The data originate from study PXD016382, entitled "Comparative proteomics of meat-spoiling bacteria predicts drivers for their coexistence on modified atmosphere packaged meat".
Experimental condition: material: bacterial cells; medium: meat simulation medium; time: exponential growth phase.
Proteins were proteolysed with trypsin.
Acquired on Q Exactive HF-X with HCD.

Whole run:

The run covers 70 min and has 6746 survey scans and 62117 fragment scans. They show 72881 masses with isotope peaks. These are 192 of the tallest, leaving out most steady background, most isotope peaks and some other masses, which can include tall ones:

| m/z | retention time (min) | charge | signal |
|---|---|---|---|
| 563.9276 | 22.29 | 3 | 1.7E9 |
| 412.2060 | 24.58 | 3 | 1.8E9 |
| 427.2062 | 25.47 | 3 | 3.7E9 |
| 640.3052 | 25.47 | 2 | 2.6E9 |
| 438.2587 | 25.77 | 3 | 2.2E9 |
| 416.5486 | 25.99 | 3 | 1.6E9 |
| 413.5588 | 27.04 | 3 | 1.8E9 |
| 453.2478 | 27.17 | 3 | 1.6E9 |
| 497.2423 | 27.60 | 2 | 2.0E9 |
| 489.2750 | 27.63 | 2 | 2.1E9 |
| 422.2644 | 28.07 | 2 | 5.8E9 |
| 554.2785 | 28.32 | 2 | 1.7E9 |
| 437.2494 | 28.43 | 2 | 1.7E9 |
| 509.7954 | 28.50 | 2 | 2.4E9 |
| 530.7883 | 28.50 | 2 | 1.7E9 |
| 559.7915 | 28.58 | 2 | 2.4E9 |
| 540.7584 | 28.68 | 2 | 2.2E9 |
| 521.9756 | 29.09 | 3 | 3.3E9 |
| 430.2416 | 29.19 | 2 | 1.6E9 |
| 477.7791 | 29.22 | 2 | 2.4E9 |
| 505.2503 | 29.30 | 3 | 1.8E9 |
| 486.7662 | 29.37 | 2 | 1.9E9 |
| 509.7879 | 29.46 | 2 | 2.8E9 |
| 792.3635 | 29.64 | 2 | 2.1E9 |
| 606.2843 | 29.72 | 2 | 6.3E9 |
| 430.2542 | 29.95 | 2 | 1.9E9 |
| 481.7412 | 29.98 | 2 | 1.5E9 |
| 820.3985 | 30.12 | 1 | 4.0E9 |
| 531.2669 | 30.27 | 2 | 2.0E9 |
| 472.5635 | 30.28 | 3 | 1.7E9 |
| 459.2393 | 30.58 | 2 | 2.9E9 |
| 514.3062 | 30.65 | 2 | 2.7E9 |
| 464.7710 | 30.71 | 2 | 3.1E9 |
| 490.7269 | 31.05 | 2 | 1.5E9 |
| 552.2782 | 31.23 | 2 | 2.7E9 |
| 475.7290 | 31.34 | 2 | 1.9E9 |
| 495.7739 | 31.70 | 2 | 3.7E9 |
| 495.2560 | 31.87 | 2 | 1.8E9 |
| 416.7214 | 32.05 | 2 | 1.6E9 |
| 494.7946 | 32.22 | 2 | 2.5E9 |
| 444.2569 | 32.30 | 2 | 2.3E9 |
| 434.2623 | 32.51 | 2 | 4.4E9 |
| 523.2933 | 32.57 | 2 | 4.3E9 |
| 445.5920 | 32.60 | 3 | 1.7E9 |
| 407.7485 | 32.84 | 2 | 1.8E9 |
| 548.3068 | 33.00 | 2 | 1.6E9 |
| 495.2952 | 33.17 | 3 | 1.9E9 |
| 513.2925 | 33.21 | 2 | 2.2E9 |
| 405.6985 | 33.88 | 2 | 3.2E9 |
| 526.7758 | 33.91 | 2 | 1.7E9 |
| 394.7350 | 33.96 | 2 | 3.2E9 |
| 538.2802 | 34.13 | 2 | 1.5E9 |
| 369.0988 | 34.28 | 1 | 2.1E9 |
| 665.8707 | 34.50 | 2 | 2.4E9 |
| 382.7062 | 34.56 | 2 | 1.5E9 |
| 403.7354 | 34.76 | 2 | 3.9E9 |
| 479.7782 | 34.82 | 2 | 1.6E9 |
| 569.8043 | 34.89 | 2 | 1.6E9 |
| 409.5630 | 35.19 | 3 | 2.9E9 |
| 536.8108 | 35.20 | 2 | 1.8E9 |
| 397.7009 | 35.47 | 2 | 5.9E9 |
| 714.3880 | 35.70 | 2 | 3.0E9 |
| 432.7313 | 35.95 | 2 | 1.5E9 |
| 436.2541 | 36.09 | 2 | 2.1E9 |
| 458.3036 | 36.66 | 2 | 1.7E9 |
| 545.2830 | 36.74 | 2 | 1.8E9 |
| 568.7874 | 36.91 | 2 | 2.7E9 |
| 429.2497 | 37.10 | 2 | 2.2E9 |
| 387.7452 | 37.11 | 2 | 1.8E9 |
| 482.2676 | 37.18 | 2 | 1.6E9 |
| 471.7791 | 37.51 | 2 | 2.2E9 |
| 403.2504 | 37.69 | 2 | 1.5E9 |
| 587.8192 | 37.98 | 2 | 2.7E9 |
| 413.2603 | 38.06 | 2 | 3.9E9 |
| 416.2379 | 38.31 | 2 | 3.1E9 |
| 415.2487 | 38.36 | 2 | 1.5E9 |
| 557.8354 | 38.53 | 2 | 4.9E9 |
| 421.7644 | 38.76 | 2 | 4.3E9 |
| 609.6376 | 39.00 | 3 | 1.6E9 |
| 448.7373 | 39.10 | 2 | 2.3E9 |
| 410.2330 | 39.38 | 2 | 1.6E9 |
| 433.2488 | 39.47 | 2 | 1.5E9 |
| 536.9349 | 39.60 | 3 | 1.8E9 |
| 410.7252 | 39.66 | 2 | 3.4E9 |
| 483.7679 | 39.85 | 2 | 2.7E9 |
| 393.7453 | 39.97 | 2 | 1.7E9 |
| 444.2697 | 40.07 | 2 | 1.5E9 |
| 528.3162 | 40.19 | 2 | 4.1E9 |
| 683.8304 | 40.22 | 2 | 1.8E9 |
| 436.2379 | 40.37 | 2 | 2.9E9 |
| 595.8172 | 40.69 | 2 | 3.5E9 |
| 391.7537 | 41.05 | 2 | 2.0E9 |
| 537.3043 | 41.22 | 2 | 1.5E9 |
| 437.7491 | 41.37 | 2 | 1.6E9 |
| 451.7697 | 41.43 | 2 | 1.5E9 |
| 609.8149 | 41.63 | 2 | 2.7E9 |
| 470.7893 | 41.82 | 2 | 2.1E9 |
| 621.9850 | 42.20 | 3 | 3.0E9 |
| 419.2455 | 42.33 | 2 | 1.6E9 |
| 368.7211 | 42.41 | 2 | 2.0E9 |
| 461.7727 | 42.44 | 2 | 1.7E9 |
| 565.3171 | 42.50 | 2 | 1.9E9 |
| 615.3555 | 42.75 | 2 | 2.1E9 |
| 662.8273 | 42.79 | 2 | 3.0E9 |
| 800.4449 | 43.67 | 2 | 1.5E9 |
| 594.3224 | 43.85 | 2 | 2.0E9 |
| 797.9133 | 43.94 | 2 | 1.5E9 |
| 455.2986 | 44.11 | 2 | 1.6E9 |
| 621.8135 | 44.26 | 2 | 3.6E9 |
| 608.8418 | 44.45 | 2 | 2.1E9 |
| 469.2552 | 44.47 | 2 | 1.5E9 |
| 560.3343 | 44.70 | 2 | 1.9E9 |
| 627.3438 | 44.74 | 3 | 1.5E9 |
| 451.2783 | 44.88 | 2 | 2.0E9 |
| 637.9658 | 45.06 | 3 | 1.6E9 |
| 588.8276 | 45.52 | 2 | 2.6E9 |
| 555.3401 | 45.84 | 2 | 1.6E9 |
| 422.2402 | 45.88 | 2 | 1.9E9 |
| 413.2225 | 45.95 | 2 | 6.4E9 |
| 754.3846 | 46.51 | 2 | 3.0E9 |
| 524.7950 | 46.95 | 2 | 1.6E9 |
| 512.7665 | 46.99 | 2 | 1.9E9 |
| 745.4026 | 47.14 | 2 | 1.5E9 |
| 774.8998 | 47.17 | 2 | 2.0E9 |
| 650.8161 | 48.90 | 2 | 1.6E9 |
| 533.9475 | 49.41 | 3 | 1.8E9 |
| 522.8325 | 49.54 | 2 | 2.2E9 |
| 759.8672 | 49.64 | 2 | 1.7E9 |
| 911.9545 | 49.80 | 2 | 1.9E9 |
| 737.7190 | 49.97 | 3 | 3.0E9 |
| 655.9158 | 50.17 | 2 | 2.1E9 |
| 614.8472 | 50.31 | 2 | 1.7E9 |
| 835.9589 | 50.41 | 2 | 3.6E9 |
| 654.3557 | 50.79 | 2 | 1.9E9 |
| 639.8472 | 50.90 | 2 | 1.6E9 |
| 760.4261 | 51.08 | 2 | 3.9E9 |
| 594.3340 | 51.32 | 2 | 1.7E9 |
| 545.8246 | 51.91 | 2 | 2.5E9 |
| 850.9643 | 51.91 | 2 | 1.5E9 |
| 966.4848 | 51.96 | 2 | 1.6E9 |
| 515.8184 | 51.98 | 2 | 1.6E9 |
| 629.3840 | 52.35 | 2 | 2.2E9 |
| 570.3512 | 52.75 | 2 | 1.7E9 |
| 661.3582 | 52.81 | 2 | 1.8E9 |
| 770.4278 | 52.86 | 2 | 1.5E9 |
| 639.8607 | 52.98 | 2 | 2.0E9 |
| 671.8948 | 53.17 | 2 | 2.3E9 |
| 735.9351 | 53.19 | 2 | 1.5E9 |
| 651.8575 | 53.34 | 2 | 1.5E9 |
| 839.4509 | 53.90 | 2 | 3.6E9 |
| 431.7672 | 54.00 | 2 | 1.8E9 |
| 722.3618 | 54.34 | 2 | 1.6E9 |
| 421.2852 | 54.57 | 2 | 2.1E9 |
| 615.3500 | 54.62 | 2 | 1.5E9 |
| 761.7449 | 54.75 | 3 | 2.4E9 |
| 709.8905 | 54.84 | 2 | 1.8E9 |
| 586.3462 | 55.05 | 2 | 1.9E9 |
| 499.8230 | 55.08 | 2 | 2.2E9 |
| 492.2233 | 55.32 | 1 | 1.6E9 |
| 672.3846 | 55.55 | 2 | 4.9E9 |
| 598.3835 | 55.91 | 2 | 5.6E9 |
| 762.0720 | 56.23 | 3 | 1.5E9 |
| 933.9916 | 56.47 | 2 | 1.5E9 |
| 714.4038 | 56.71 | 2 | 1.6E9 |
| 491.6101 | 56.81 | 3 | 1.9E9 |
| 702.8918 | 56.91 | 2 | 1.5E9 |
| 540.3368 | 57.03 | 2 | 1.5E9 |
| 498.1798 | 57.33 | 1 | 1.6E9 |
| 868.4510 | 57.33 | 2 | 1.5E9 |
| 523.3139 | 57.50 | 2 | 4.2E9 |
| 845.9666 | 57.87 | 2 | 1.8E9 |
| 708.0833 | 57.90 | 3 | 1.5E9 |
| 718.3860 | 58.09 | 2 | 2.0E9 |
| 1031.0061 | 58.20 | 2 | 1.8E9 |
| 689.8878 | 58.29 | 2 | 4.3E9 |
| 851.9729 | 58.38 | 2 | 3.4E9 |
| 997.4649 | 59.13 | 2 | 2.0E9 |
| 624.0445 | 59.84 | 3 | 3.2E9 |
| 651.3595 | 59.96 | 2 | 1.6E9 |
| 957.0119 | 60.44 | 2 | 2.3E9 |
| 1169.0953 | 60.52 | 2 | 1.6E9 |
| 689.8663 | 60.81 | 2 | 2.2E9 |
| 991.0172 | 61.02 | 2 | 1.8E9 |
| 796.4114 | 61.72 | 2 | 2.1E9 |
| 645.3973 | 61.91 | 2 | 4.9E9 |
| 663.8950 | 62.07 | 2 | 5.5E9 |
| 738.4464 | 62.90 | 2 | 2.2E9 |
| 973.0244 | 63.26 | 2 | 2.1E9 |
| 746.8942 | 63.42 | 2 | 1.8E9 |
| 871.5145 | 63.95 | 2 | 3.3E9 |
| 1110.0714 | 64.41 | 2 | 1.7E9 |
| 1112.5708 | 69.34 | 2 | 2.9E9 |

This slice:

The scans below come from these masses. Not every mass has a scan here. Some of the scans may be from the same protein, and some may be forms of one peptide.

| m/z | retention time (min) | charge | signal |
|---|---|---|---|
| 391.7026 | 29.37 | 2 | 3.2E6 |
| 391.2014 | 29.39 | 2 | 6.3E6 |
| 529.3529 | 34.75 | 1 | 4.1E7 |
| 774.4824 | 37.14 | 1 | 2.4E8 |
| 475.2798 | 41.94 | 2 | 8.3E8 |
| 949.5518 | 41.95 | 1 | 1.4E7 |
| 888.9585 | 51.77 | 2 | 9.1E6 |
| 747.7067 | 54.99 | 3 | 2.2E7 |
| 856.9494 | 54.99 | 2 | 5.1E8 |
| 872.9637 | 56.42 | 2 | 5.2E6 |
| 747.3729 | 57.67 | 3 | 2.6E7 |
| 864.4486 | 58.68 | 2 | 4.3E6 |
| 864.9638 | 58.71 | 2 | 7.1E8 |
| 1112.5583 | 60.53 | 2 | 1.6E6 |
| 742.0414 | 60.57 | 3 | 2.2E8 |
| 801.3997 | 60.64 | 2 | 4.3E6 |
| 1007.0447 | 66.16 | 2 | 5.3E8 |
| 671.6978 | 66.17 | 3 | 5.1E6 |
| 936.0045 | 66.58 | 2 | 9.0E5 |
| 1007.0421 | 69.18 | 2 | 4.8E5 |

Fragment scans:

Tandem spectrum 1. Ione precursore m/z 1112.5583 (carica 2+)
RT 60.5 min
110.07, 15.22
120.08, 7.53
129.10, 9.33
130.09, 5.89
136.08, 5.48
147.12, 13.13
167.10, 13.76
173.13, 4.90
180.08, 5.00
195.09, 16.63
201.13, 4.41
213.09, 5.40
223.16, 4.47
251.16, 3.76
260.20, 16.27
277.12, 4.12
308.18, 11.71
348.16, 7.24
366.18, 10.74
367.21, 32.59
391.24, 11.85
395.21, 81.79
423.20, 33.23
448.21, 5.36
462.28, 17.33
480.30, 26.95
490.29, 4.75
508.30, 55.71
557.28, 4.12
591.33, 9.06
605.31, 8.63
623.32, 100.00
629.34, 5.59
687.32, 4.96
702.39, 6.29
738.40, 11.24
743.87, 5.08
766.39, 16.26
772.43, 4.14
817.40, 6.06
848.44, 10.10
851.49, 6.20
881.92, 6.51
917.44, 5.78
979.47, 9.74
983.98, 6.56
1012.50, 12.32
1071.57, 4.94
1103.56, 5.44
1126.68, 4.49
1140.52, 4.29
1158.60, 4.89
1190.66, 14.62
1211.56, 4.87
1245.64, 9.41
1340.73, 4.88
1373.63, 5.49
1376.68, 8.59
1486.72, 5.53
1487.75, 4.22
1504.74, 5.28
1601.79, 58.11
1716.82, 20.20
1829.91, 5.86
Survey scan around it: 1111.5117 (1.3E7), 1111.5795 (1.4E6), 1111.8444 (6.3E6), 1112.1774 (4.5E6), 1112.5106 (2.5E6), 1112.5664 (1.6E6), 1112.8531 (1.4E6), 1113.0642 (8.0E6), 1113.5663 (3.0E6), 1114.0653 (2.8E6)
Peptide candidates:
  SIGHIDPGAMSSGYLFEAMLK - 99%
Peaks accounted for: y1 147.12; y2 260.20; y3 391.24; y4 462.28; y5 591.33; y6 738.40; y7 851.49; y9 1071.57; y10 1158.60; y11 1245.64; y12 1376.68; y14 1504.74; y15 1601.79; y16 1716.82; y17 1829.91; y18^2 983.98; y19^2 1012.50; b2 201.13; b4 395.21; b5 508.30; b6 623.32; b9 848.44; b10 979.47; b14 1373.63; b14^2 687.32; b15 1486.72; b15^2 743.87; b16^2 817.40; b17^2 881.92; b18^2 917.44; y1-18 129.10; y1-17 130.09; b5-18 490.29; b6-18 605.31; a2 173.13; a4 367.21; a5 480.30; p-18^2 1103.56; internal-GH-28 167.10; internal-GH 195.09; internal-DP 213.09; internal-HI-28 223.16; internal-HI 251.16; internal-FE 277.12; internal-IGH 308.18; internal-FEA 348.16; internal-HID 366.18; internal-GHID 423.20; immonium H 110.07; immonium F 120.08; immonium Y 136.08

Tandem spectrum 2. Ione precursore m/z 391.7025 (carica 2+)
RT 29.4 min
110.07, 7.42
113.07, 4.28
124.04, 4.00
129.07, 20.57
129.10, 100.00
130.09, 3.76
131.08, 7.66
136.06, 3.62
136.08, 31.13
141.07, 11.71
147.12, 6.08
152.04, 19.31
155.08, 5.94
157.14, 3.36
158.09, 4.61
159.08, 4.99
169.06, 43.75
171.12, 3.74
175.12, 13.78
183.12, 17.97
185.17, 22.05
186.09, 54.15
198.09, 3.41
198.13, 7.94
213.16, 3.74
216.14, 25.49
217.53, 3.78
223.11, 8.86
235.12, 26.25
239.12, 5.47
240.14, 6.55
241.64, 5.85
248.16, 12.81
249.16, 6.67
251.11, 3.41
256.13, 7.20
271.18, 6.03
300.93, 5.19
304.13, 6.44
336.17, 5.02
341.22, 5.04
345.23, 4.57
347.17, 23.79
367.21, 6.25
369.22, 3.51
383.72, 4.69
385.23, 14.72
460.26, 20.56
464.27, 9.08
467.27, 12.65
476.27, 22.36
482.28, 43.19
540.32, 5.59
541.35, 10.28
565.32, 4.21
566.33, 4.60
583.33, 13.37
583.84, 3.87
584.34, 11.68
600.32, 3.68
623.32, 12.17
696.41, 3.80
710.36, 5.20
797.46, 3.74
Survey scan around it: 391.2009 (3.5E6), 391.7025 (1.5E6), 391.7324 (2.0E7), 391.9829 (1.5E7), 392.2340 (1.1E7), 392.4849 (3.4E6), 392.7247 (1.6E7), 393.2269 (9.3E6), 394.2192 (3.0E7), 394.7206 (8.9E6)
Peptide candidates:
  ASYLGDR picked at isotope +1 - 99%
Peaks accounted for: y1 175.12; y3 347.17; y4 460.26; y5 623.32; y6 710.36; b2 159.08; y1-17 158.09; b2-18 141.07; b3-18 304.13; a2 131.08; immonium Y 136.08

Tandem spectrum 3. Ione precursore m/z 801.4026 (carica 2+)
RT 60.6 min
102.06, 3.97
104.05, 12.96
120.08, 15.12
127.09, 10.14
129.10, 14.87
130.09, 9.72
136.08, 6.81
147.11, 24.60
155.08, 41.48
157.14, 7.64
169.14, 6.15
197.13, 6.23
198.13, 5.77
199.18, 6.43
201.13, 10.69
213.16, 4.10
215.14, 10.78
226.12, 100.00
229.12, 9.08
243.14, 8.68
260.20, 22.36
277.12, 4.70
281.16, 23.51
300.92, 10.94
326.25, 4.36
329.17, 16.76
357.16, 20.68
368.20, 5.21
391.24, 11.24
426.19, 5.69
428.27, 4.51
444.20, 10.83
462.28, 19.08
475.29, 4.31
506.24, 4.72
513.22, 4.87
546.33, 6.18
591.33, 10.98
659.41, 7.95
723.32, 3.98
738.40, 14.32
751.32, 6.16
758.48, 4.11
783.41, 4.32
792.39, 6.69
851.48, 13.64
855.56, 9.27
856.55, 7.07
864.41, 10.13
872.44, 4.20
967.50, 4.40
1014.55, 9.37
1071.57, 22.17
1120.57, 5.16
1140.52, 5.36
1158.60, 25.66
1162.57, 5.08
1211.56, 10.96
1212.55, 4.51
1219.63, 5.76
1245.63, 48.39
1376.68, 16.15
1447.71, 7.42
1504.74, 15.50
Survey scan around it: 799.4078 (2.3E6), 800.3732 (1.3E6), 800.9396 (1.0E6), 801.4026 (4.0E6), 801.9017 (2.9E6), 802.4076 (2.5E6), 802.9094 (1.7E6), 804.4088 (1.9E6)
Against scan 1, the neutral mass is about 622.31 Da lighter. Shared peaks include scan 1's y5, y6, y7, y9, y10, y11, y12 and y14. Moved by the same mass: scan 1's b10 to 357.16 (b4 here), b14 to 751.32 (b8 here), b15 to 864.41 (b9 here).
Peptide candidates:
  PGAMSSGYLFEAMLK - 99%
Peaks accounted for: y1 147.11; y2 260.20; y3 391.24; y4 462.28; y5 591.33; y6 738.40; y7 851.48; y8 1014.55; y9 1071.57; y10 1158.60; y11 1245.63; y12 1376.68; y13 1447.71; y14 1504.74; b2 155.08; b3 226.12; b4 357.16; b5 444.20; b8 751.32; b9 864.41; b11 1140.52; b12 1211.56; y1-18 129.10; y1-17 130.09; b5-18 426.19; b6-18 513.22; a2 127.09; a3 198.13; a4 329.17; a8 723.32; p-18^2 792.39; internal-FE 277.12; immonium E 102.06; immonium M 104.05; immonium F 120.08; immonium Y 136.08

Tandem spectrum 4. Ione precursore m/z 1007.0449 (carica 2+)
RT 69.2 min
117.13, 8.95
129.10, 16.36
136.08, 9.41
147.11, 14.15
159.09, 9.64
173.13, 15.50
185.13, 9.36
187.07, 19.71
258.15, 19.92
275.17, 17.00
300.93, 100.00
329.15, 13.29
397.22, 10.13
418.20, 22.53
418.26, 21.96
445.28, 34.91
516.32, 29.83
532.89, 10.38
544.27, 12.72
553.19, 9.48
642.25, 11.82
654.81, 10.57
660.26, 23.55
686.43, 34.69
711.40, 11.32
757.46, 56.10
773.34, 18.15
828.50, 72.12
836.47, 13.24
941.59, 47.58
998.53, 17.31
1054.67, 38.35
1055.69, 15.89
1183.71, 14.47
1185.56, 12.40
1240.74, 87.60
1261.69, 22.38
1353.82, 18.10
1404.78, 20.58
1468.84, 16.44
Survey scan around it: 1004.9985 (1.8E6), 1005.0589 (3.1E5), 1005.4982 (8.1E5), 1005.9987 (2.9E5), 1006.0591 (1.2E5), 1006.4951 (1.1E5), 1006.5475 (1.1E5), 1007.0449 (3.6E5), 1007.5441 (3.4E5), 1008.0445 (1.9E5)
Peptide candidates:
  AAGETDDLGELLAAGLAGIQK - 99%
Peaks accounted for: y1 147.11; y2 275.17; y4 445.28; y5 516.32; y7 686.43; y8 757.46; y9 828.50; y10 941.59; y11 1054.67; y12 1183.71; y13 1240.74; y14 1353.82; y15 1468.84; b4 329.15; b7 660.26; b8 773.34; y1-18 129.10; y2-17 258.15; b7-18 642.25; p-17^2 998.53; internal-LA 185.13; internal-GE 187.07

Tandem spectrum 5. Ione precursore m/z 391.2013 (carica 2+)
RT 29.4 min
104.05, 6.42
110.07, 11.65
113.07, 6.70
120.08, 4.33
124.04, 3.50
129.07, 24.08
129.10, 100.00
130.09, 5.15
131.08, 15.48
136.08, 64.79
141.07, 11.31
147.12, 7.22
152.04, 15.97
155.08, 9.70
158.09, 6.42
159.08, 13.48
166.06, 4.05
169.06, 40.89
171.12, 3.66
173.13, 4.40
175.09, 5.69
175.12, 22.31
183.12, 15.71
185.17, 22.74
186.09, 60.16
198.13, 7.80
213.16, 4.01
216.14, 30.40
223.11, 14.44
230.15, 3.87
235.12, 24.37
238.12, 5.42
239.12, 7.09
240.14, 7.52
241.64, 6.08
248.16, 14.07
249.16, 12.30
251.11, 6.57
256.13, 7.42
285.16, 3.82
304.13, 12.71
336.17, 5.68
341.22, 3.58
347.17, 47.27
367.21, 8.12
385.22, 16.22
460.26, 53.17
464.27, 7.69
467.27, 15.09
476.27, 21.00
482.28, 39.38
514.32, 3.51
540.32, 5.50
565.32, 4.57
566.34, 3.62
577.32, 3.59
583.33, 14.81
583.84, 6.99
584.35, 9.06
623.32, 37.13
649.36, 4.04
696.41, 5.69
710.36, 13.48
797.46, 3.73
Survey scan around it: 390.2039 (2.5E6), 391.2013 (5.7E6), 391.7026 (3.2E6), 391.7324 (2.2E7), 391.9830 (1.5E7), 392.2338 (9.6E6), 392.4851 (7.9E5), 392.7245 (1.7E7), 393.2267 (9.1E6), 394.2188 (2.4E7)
Peptide candidates:
  ASYLGDR - 99%
Peaks accounted for: y1 175.12; y3 347.17; y4 460.26; y5 623.32; y6 710.36; b2 159.08; y1-17 158.09; b2-18 141.07; b3-18 304.13; a2 131.08; immonium Y 136.08
Probably mixed in: GQVLSKPGTITPHTK/4 at m/z 391.73, with y1 147.12; b2 186.09; y2 248.16; b3 285.16; y3 385.22; y4 482.28; y5 583.33; y6 696.41; y7 797.46

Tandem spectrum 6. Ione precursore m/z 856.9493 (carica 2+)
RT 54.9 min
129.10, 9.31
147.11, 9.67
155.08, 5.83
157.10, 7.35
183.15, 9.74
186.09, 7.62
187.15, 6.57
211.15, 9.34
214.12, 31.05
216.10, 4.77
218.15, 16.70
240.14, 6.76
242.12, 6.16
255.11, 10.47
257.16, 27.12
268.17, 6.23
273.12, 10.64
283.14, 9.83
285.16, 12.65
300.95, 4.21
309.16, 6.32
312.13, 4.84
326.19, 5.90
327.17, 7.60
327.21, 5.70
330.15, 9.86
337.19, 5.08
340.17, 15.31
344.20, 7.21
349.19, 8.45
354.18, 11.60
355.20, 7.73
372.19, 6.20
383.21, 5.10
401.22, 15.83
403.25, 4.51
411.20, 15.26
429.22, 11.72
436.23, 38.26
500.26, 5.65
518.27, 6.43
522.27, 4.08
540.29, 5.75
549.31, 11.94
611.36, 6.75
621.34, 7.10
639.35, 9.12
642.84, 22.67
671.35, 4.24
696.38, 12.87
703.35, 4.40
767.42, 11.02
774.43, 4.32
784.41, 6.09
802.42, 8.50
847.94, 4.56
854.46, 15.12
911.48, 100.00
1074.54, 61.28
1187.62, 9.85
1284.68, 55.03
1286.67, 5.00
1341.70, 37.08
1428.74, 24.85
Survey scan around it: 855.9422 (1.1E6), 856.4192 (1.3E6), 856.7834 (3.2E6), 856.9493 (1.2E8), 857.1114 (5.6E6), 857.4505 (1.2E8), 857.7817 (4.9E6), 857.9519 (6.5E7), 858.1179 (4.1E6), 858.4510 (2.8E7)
Peptide candidates:
  VGGASGPLYGSAFISMAK - 99%
Peaks accounted for: y1 147.11; y2 218.15; y3 349.19; y4 436.23; y5 549.31; y6 696.38; y7 767.42; y8 854.46; y9 911.48; y10 1074.54; y11 1187.62; y12 1284.68; y12^2 642.84; y13 1341.70; y13^2 671.35; y14 1428.74; b2 157.10; b3 214.12; b4 285.16; b5 372.19; b6 429.22; b8 639.35; b9 802.42; b5-18 354.18; b6-18 411.20; b8-18 621.34; b9-18 784.41; a2 129.10; a4 257.16; a5 344.20; a6 401.22; a8 611.36; a9 774.43; p-18^2 847.94; internal-GP 155.08; internal-PL-28 183.15; internal-GGA 186.09; internal-PL 211.15; internal-GAS 216.10; internal-SGP 242.12; internal-GPL 268.17; internal-GGAS 273.12; internal-SGPL 355.20; internal-PLYGS 518.27

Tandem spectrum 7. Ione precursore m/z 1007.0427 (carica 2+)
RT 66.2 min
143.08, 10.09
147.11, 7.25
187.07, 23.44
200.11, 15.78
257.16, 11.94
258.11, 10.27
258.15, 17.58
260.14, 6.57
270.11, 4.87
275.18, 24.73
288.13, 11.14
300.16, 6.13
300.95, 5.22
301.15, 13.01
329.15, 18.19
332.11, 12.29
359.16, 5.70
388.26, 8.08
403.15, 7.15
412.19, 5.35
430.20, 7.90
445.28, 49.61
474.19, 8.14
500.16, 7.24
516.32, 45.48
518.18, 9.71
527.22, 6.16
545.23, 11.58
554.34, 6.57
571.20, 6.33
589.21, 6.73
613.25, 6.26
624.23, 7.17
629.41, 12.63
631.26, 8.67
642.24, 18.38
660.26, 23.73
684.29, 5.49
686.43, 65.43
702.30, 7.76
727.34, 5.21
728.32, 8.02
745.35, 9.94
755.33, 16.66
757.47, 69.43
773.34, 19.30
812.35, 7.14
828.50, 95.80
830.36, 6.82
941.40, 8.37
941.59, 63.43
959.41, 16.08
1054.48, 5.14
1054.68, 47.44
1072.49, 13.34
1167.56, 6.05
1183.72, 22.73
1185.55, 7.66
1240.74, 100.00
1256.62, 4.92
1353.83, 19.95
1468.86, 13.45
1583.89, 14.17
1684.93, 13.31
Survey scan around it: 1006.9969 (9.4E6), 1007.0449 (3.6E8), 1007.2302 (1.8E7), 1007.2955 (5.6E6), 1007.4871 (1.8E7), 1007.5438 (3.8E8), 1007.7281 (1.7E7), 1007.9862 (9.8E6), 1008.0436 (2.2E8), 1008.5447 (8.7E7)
Same precursor as scan 4, but 3 min earlier. The peaks in common include scan 4's y8, y9, y10, y11, y12, y13, y14 and y15.
Peptide candidates:
  AAGETDDLGELLAAGLAGIQK - 99%
Peaks accounted for: y1 147.11; y2 275.18; y3 388.26; y4 445.28; y5 516.32; y6 629.41; y7 686.43; y8 757.47; y9 828.50; y10 941.59; y11 1054.68; y12 1183.72; y13 1240.74; y14 1353.83; y15 1468.86; y16 1583.89; y17 1684.93; b2 143.08; b3 200.11; b4 329.15; b5 430.20; b6 545.23; b7 660.26; b8 773.34; b9 830.36; b10 959.41; b11 1072.49; b13 1256.62; y2-18 257.16; y2-17 258.15; b5-18 412.19; b6-18 527.22; b7-18 642.24; b8-18 755.33; b9-18 812.35; b10-18 941.40; b11-18 1054.48; b12-18 1167.56; a4 301.15; a8 745.35; internal-GE 187.07; internal-AGE 258.11; internal-LGE 300.16; internal-TDD 332.11; internal-AGET 359.16; internal-GETD 403.15

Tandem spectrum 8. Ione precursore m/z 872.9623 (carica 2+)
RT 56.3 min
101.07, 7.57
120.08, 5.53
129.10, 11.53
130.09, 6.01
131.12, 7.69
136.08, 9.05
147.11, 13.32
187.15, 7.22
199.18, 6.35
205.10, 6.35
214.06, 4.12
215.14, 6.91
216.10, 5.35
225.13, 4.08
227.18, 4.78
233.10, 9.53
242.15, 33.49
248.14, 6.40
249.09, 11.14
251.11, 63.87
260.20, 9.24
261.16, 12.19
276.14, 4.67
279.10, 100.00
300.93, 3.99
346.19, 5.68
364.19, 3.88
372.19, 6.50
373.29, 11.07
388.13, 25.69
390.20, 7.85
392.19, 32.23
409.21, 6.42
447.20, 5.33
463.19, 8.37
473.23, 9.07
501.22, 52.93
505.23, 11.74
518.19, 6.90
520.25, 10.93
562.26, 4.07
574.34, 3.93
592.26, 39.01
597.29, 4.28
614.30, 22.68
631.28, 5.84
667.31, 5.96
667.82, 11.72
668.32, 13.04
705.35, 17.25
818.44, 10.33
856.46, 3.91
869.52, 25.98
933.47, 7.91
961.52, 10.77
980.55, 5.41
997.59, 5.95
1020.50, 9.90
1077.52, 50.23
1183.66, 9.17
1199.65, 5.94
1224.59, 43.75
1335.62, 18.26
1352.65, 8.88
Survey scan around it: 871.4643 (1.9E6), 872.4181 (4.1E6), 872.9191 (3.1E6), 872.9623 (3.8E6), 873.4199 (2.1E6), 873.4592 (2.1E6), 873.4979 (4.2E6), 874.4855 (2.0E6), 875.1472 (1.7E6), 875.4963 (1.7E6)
Peptide candidates:
  TM[Oxidation]VDVWQPVVEAVQK - 90%
Peaks accounted for: y1 147.11; y8 869.52; y10 1183.66; b2 249.09; b4 463.19; b5 562.26; y1-18 129.10; y1-17 130.09; y9-17 980.55; immonium Q 101.07
Probably mixed in: DYIQFGSDLLSDENK/2 at m/z 872.42, with y2 261.16; b2 279.10; y3 390.20; b3 392.19; y4 505.23; b4 520.25; y5 592.26; b5 667.31; y6 705.35; y7 818.44; y8 933.47; y9 1020.50; y10 1077.52; y11 1224.59; y12 1352.65

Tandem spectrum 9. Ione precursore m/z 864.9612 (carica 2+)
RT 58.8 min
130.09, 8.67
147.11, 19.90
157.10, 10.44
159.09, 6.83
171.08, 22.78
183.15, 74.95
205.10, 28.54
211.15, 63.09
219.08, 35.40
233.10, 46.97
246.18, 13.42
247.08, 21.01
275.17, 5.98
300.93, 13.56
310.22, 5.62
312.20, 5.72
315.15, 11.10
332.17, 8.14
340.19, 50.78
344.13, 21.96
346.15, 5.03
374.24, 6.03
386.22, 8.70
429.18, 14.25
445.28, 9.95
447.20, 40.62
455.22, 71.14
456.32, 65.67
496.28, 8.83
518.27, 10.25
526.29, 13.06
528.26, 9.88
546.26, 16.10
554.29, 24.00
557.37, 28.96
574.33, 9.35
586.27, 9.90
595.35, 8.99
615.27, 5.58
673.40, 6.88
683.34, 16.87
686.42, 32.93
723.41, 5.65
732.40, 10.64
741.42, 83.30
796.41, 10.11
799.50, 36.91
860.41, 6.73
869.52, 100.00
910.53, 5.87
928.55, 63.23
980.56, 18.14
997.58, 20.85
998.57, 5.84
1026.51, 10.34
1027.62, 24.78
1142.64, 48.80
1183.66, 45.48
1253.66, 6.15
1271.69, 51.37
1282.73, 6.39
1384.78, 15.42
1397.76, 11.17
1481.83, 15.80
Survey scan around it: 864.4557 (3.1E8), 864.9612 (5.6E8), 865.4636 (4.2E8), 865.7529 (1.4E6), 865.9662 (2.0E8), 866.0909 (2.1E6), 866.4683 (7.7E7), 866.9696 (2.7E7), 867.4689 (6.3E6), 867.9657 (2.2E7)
Against scan 8, this peptide measures about 16.00 Da lighter. Recurring here: that scan's y1, y8 and y10. Moved by the same mass: scan 8's b2 to 233.10, b4 to 447.20, b5 to 546.26.
Peptide candidates:
  TMVDVWQPVVEAVQK - 90%
Peaks accounted for: y1 147.11; y2 275.17; y3 374.24; y4 445.28; y5 574.33; y6 673.40; y8 869.52; y9 997.58; y10 1183.66; y11 1282.73; y12 1397.76; b2 233.10; b3 332.17; b4 447.20; b5 546.26; b7 860.41; y1-17 130.09; y9-17 980.56; b5-18 528.26; a2 205.10; a5 518.27; internal-MVD 346.15; internal-PVVEA 496.28; internal-PVVEAV 595.35; immonium W 159.09
Probably mixed in: DMPLEDVEIETPLVK/2 at m/z 864.44, with y2 246.18; b2 247.08; b3 344.13; y4 456.32; y5 557.37; y6 686.42; y7 799.50; y8 928.55; y9 1027.62; y10 1142.64; y11 1271.69; y13 1481.83

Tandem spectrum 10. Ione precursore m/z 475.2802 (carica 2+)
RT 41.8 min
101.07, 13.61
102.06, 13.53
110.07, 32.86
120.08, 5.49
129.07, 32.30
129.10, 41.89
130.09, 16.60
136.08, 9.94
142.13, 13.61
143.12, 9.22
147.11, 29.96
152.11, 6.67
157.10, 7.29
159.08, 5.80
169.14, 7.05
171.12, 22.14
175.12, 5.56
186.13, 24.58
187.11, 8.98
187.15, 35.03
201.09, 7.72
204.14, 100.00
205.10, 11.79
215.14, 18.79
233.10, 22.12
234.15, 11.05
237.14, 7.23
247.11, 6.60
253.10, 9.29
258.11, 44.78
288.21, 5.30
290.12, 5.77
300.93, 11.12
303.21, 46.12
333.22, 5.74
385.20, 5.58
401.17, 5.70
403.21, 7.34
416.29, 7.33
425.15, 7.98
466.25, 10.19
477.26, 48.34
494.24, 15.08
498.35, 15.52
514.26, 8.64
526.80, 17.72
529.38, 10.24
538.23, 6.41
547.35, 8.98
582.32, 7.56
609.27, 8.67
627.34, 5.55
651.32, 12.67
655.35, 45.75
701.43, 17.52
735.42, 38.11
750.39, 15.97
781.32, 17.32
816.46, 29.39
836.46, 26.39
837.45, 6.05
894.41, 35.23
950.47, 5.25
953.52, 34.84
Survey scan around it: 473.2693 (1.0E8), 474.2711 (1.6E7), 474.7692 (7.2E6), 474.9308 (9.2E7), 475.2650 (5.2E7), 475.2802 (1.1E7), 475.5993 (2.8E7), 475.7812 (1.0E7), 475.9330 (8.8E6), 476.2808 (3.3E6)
Peptide candidates:
  LTGMTLVSK - 99%
Peaks accounted for: y1 147.11; y2 234.15; y3 333.22; y5 547.35; y7 735.42; y8 836.46; b2 215.14; b4 403.21; y1-18 129.10; y1-17 130.09; b4-18 385.20; a2 187.15
Probably mixed in: IGAEVHDGDLLVGK/3 at m/z 474.93, with b2 171.12; y2 204.14; y3 303.21; y4 416.29; y5 529.38; y7 701.43; y8 816.46; b9 894.41; y9 953.52

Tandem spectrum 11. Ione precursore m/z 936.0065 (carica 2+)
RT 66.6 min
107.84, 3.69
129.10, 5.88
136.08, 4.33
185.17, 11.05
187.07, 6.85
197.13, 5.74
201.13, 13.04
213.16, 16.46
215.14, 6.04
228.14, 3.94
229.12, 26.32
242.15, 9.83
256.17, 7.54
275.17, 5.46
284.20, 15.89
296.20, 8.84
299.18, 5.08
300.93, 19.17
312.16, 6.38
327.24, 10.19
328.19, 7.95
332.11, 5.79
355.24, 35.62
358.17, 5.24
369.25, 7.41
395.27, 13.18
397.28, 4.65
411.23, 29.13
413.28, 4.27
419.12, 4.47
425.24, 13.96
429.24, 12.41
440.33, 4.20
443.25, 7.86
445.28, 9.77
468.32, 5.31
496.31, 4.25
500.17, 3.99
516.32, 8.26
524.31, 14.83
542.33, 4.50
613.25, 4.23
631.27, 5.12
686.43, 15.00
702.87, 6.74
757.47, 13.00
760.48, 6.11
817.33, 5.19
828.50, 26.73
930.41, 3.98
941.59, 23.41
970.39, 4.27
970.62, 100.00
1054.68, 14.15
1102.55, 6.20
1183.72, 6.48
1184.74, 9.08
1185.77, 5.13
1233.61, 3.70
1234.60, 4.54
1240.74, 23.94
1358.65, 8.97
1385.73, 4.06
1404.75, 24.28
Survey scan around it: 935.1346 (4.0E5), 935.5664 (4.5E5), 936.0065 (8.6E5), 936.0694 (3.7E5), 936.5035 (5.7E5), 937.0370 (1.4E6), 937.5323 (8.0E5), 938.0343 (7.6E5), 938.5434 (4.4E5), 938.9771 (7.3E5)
Compared with scan 7, the neutral mass is about 142.07 Da lighter. Recurring here: that scan's y5, y7, y8, y9, y10, y11, y12 and y13. Shifted by that mass: scan 7's b4 to 187.07 (b2 here), b8 to 631.27 (b6 here), b10 to 817.33 (b8 here), b11 to 930.41 (b9 here).
Peptide candidates:
  GETDDLGELLAAGLAGIQK - 99%
Peaks accounted for: y2 275.17; y4 445.28; y5 516.32; y7 686.43; y8 757.47; y9 828.50; y10 941.59; y11 1054.68; y12 1183.72; y13 1240.74; b2 187.07; b6 631.27; b8 817.33; b9 930.41; y1-18 129.10; b5-18 500.17; b6-18 613.25; internal-AGL 242.15; internal-LAA 256.17; internal-GIQ 299.18; internal-TDD 332.11; internal-LAGI 355.24; internal-LLAA 369.25

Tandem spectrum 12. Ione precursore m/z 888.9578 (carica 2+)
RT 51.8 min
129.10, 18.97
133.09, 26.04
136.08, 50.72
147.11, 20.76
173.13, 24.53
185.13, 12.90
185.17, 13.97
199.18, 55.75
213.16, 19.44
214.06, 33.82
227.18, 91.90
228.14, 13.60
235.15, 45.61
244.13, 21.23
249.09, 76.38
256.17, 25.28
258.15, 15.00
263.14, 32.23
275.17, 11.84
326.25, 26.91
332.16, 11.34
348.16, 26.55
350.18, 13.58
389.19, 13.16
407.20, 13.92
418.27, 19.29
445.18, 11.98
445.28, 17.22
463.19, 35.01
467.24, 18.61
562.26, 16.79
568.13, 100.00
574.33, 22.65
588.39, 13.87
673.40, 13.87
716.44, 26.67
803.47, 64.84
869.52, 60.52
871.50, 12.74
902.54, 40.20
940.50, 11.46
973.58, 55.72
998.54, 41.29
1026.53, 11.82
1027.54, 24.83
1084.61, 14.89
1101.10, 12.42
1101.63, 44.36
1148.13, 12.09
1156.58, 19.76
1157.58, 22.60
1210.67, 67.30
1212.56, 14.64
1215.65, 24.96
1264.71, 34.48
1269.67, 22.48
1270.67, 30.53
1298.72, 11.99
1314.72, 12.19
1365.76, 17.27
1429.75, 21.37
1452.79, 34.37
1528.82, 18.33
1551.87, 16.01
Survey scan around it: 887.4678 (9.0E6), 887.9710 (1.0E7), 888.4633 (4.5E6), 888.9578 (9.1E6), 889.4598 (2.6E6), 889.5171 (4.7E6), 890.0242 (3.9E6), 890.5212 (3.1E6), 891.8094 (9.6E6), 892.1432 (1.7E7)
Compared with scan 8, this peptide measures about 31.99 Da heavier. Recurring here: that scan's b2, b4, b5, y1 and y8. Shifted by that mass: that scan's y10 to 1215.65.
Peptide candidates:
  TM[Oxidation]VDVW[Dioxidation]QPVVEAVQK - 85%
  other - 15%
Peaks accounted for: y1 147.11; y2 275.17; y4 445.28; y5 574.33; y6 673.40; y8 869.52; y10 1215.65; y11 1314.72; y12 1429.75; y13 1528.82; b2 249.09; b3 348.16; b4 463.19; b5 562.26; y1-18 129.10; y2-17 258.15; b4-18 445.18

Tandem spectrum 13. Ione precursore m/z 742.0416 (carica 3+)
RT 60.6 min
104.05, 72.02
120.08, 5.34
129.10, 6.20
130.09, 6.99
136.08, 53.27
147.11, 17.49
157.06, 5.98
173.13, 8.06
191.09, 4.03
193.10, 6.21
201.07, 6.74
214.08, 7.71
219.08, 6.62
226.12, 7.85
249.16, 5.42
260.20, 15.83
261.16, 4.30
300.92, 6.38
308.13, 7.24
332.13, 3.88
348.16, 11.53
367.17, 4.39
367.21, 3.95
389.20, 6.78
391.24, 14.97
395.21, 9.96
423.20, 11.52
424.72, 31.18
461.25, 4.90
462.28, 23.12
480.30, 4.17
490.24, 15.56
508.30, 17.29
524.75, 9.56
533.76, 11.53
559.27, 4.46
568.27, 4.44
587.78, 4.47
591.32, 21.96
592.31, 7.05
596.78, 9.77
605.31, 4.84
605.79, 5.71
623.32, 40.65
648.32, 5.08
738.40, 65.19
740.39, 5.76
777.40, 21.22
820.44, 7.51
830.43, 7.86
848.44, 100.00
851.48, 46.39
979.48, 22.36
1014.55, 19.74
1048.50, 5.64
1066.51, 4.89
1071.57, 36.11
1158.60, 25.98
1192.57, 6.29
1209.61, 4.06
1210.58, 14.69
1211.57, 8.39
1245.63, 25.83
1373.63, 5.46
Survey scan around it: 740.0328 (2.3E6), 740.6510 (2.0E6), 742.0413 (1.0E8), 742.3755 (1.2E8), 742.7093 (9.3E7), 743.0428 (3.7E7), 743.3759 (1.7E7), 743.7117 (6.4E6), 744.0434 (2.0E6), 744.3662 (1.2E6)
The same neutral mass as scan 1, at another charge and at about the same time. Shared peaks include that scan's y3, y4, y5, y6, y7, y9, y10 and y11.
Peptide candidates:
  SIGHIDPGAMSSGYLFEAMLK - 99%
Peaks accounted for: y1 147.11; y2 260.20; y3 391.24; y4 462.28; y5 591.32; y6 738.40; y7 851.48; y8 1014.55; y9 1071.57; y10 1158.60; y11 1245.63; b4 395.21; b5 508.30; b6 623.32; b8 777.40; b8^2 389.20; b9 848.44; b9^2 424.72; b10 979.48; b10^2 490.24; b11 1066.51; b11^2 533.76; b13 1210.58; b13^2 605.79; b14 1373.63; y1-18 129.10; y1-17 130.09; b6-18 605.31; b9-18 830.43; b11-18 1048.50; b11-18^2 524.75; b12-18^2 568.27; b13-18^2 596.78; a2 173.13; a9 820.44; internal-MS-28 191.09; internal-MS-18 201.07; internal-MS 219.08; internal-PGA 226.12; internal-LF 261.16; internal-SGY 308.13; internal-EAM 332.13; internal-FEA 348.16; internal-GHID 423.20; internal-LFEA 461.25; immonium M 104.05; immonium F 120.08; immonium Y 136.08

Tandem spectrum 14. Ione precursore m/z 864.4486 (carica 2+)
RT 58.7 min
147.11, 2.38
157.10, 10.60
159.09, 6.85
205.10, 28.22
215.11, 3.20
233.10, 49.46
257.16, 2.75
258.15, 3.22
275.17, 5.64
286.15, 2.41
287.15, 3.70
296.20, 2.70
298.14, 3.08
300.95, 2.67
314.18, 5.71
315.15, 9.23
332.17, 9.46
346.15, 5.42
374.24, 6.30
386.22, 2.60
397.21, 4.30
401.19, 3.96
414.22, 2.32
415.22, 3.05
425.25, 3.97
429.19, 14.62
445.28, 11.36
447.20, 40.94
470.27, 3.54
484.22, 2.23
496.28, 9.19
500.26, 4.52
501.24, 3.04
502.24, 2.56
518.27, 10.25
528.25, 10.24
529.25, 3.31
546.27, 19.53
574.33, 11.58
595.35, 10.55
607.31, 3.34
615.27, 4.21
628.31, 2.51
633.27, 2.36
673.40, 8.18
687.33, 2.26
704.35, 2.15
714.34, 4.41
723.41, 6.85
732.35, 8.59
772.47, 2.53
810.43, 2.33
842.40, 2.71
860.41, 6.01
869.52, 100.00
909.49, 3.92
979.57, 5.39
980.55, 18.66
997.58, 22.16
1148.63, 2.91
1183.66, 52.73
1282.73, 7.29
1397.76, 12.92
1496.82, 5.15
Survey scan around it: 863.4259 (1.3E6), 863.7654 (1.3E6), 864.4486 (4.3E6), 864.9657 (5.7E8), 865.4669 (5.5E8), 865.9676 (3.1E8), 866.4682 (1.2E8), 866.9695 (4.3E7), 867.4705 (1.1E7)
Peptide candidates: none found

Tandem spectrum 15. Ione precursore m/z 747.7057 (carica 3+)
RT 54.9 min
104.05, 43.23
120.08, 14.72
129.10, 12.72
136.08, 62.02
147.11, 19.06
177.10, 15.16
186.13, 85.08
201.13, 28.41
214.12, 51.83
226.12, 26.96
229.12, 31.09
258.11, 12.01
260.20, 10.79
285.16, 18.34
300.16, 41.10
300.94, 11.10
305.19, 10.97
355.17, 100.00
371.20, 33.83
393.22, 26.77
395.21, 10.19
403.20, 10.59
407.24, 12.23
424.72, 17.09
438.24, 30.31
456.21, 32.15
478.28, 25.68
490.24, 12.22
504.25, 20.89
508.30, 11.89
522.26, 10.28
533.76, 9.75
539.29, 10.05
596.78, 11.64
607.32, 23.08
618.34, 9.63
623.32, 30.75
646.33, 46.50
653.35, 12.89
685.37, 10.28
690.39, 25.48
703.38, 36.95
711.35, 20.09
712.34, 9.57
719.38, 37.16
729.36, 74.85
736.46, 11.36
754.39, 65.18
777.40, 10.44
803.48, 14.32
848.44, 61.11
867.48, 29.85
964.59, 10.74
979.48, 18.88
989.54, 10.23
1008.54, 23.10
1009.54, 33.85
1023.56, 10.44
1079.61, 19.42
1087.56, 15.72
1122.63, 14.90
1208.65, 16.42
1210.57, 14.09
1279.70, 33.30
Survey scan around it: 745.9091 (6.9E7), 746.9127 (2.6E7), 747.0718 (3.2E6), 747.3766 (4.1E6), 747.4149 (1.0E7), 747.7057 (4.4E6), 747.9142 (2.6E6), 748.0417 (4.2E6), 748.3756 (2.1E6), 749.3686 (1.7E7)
Peptide candidates:
  SIGHIDPGAMSSGYLFEAM[Oxidation]LK picked at isotope +1 - 99%
Peaks accounted for: y1 147.11; y2 260.20; y3 407.24; y4 478.28; y5 607.32; y6 754.39; y7 867.48; y9 1087.56; b2 201.13; b4 395.21; b5 508.30; b6 623.32; b8 777.40; b9 848.44; b9^2 424.72; b10 979.48; b10^2 490.24; b11^2 533.76; b13 1210.57; y1-18 129.10; y6-64 690.39; y7-64 803.48; y9-64 1023.56; b13-18^2 596.78; internal-PGA 226.12; immonium M 104.05; immonium F 120.08; immonium Y 136.08

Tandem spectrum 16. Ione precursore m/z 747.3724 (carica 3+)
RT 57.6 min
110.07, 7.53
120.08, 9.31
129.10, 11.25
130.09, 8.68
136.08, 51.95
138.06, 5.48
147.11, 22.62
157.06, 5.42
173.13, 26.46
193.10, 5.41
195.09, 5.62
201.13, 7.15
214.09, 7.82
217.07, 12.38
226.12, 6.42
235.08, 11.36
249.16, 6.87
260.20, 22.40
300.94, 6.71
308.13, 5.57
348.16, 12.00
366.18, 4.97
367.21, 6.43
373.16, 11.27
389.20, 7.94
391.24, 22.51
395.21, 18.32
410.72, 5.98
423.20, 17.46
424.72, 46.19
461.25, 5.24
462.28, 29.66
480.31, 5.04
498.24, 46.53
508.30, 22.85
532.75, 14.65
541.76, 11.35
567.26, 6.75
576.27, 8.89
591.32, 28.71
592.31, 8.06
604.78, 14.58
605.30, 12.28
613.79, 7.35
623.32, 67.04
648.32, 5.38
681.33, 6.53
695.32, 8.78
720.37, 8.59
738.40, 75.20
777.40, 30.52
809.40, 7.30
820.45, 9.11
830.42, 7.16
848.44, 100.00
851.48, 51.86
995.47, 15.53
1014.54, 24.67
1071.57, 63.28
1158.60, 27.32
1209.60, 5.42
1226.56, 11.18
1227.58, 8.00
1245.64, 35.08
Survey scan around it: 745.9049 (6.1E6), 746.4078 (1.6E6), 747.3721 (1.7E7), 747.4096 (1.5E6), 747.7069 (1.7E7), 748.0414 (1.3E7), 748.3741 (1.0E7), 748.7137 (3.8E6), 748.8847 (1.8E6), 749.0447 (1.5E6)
Against scan 13, this peptide measures about 15.99 Da heavier. Recurring here: scan 13's y4, y5, y6, y7, y8, y9, y10 and y11. Shifted by that mass, divided by the ion's charge: scan 13's b10 to 995.47, b10^2 to 498.24, b11^2 to 541.76, b13 to 1226.56, b13^2 to 613.79.
Peptide candidates:
  SIGHIDPGAM[Oxidation]SSGYLFEAMLK - 99%
Peaks accounted for: y1 147.11; y2 260.20; y3 391.24; y4 462.28; y5 591.32; y6 738.40; y7 851.48; y8 1014.54; y9 1071.57; y10 1158.60; y11 1245.64; y15^2 809.40; b2 201.13; b4 395.21; b5 508.30; b6 623.32; b7 720.37; b8 777.40; b8^2 389.20; b9 848.44; b9^2 424.72; b10 995.47; b10^2 498.24; b11^2 541.76; b13 1226.56; b13^2 613.79; b14^2 695.32; y1-18 129.10; y1-17 130.09; b9-18 830.42; b11-18^2 532.75; b12-18^2 576.27; b13-18^2 604.78; a2 173.13; a4 367.21; a9 820.45; internal-GH 195.09; internal-M[Oxidation]S-18 217.07; internal-PGA 226.12; internal-M[Oxidation]S 235.08; internal-SGY 308.13; internal-FEA 348.16; internal-HID 366.18; internal-PGAM[Oxidation] 373.16; internal-GHID 423.20; internal-LFEA 461.25; immonium H 110.07; immonium F 120.08; immonium Y 136.08

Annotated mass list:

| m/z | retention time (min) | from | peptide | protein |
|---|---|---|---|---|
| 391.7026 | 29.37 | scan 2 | ASYLGDR picked at isotope +1 | dhaL |
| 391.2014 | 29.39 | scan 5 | ASYLGDR | dhaL |
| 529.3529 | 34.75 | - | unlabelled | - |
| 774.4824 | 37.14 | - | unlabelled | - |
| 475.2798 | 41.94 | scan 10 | LTGMTLVSK | dhaL |
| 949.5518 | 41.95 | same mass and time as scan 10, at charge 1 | LTGMTLVSK | dhaL |
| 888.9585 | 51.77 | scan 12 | TM[Oxidation]VDVW[Dioxidation]QPVVEAVQK | dhaL |
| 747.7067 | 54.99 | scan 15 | SIGHIDPGAMSSGYLFEAM[Oxidation]LK picked at isotope +1 | dhaL |
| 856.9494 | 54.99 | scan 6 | VGGASGPLYGSAFISMAK | dhaL |
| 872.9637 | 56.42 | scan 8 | TM[Oxidation]VDVWQPVVEAVQK | dhaL |
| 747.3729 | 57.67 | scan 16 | SIGHIDPGAM[Oxidation]SSGYLFEAMLK | dhaL |
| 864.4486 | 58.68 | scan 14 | unlabelled | - |
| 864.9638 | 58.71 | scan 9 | TMVDVWQPVVEAVQK | dhaL |
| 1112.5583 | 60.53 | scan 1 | SIGHIDPGAMSSGYLFEAMLK | dhaL |
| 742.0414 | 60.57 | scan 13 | SIGHIDPGAMSSGYLFEAMLK | dhaL |
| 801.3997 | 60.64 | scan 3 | PGAMSSGYLFEAMLK | dhaL |
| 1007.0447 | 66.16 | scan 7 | AAGETDDLGELLAAGLAGIQK | dhaL |
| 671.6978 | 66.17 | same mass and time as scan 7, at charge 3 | AAGETDDLGELLAAGLAGIQK | dhaL |
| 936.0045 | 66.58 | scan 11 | GETDDLGELLAAGLAGIQK | dhaL |
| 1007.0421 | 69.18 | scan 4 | AAGETDDLGELLAAGLAGIQK | dhaL |

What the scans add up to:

- Scans 1, 2, 3, 4, 5, 6, 7, 8, 9, 10, 11, 12, 13, 15 and 16: 8 peptides of phosphoenolpyruvate--glycerone phosphotransferase (dhaL, A0A2R8A430). These scans cover residues 65-112, 122-136 and 161-188 of its 193 residues.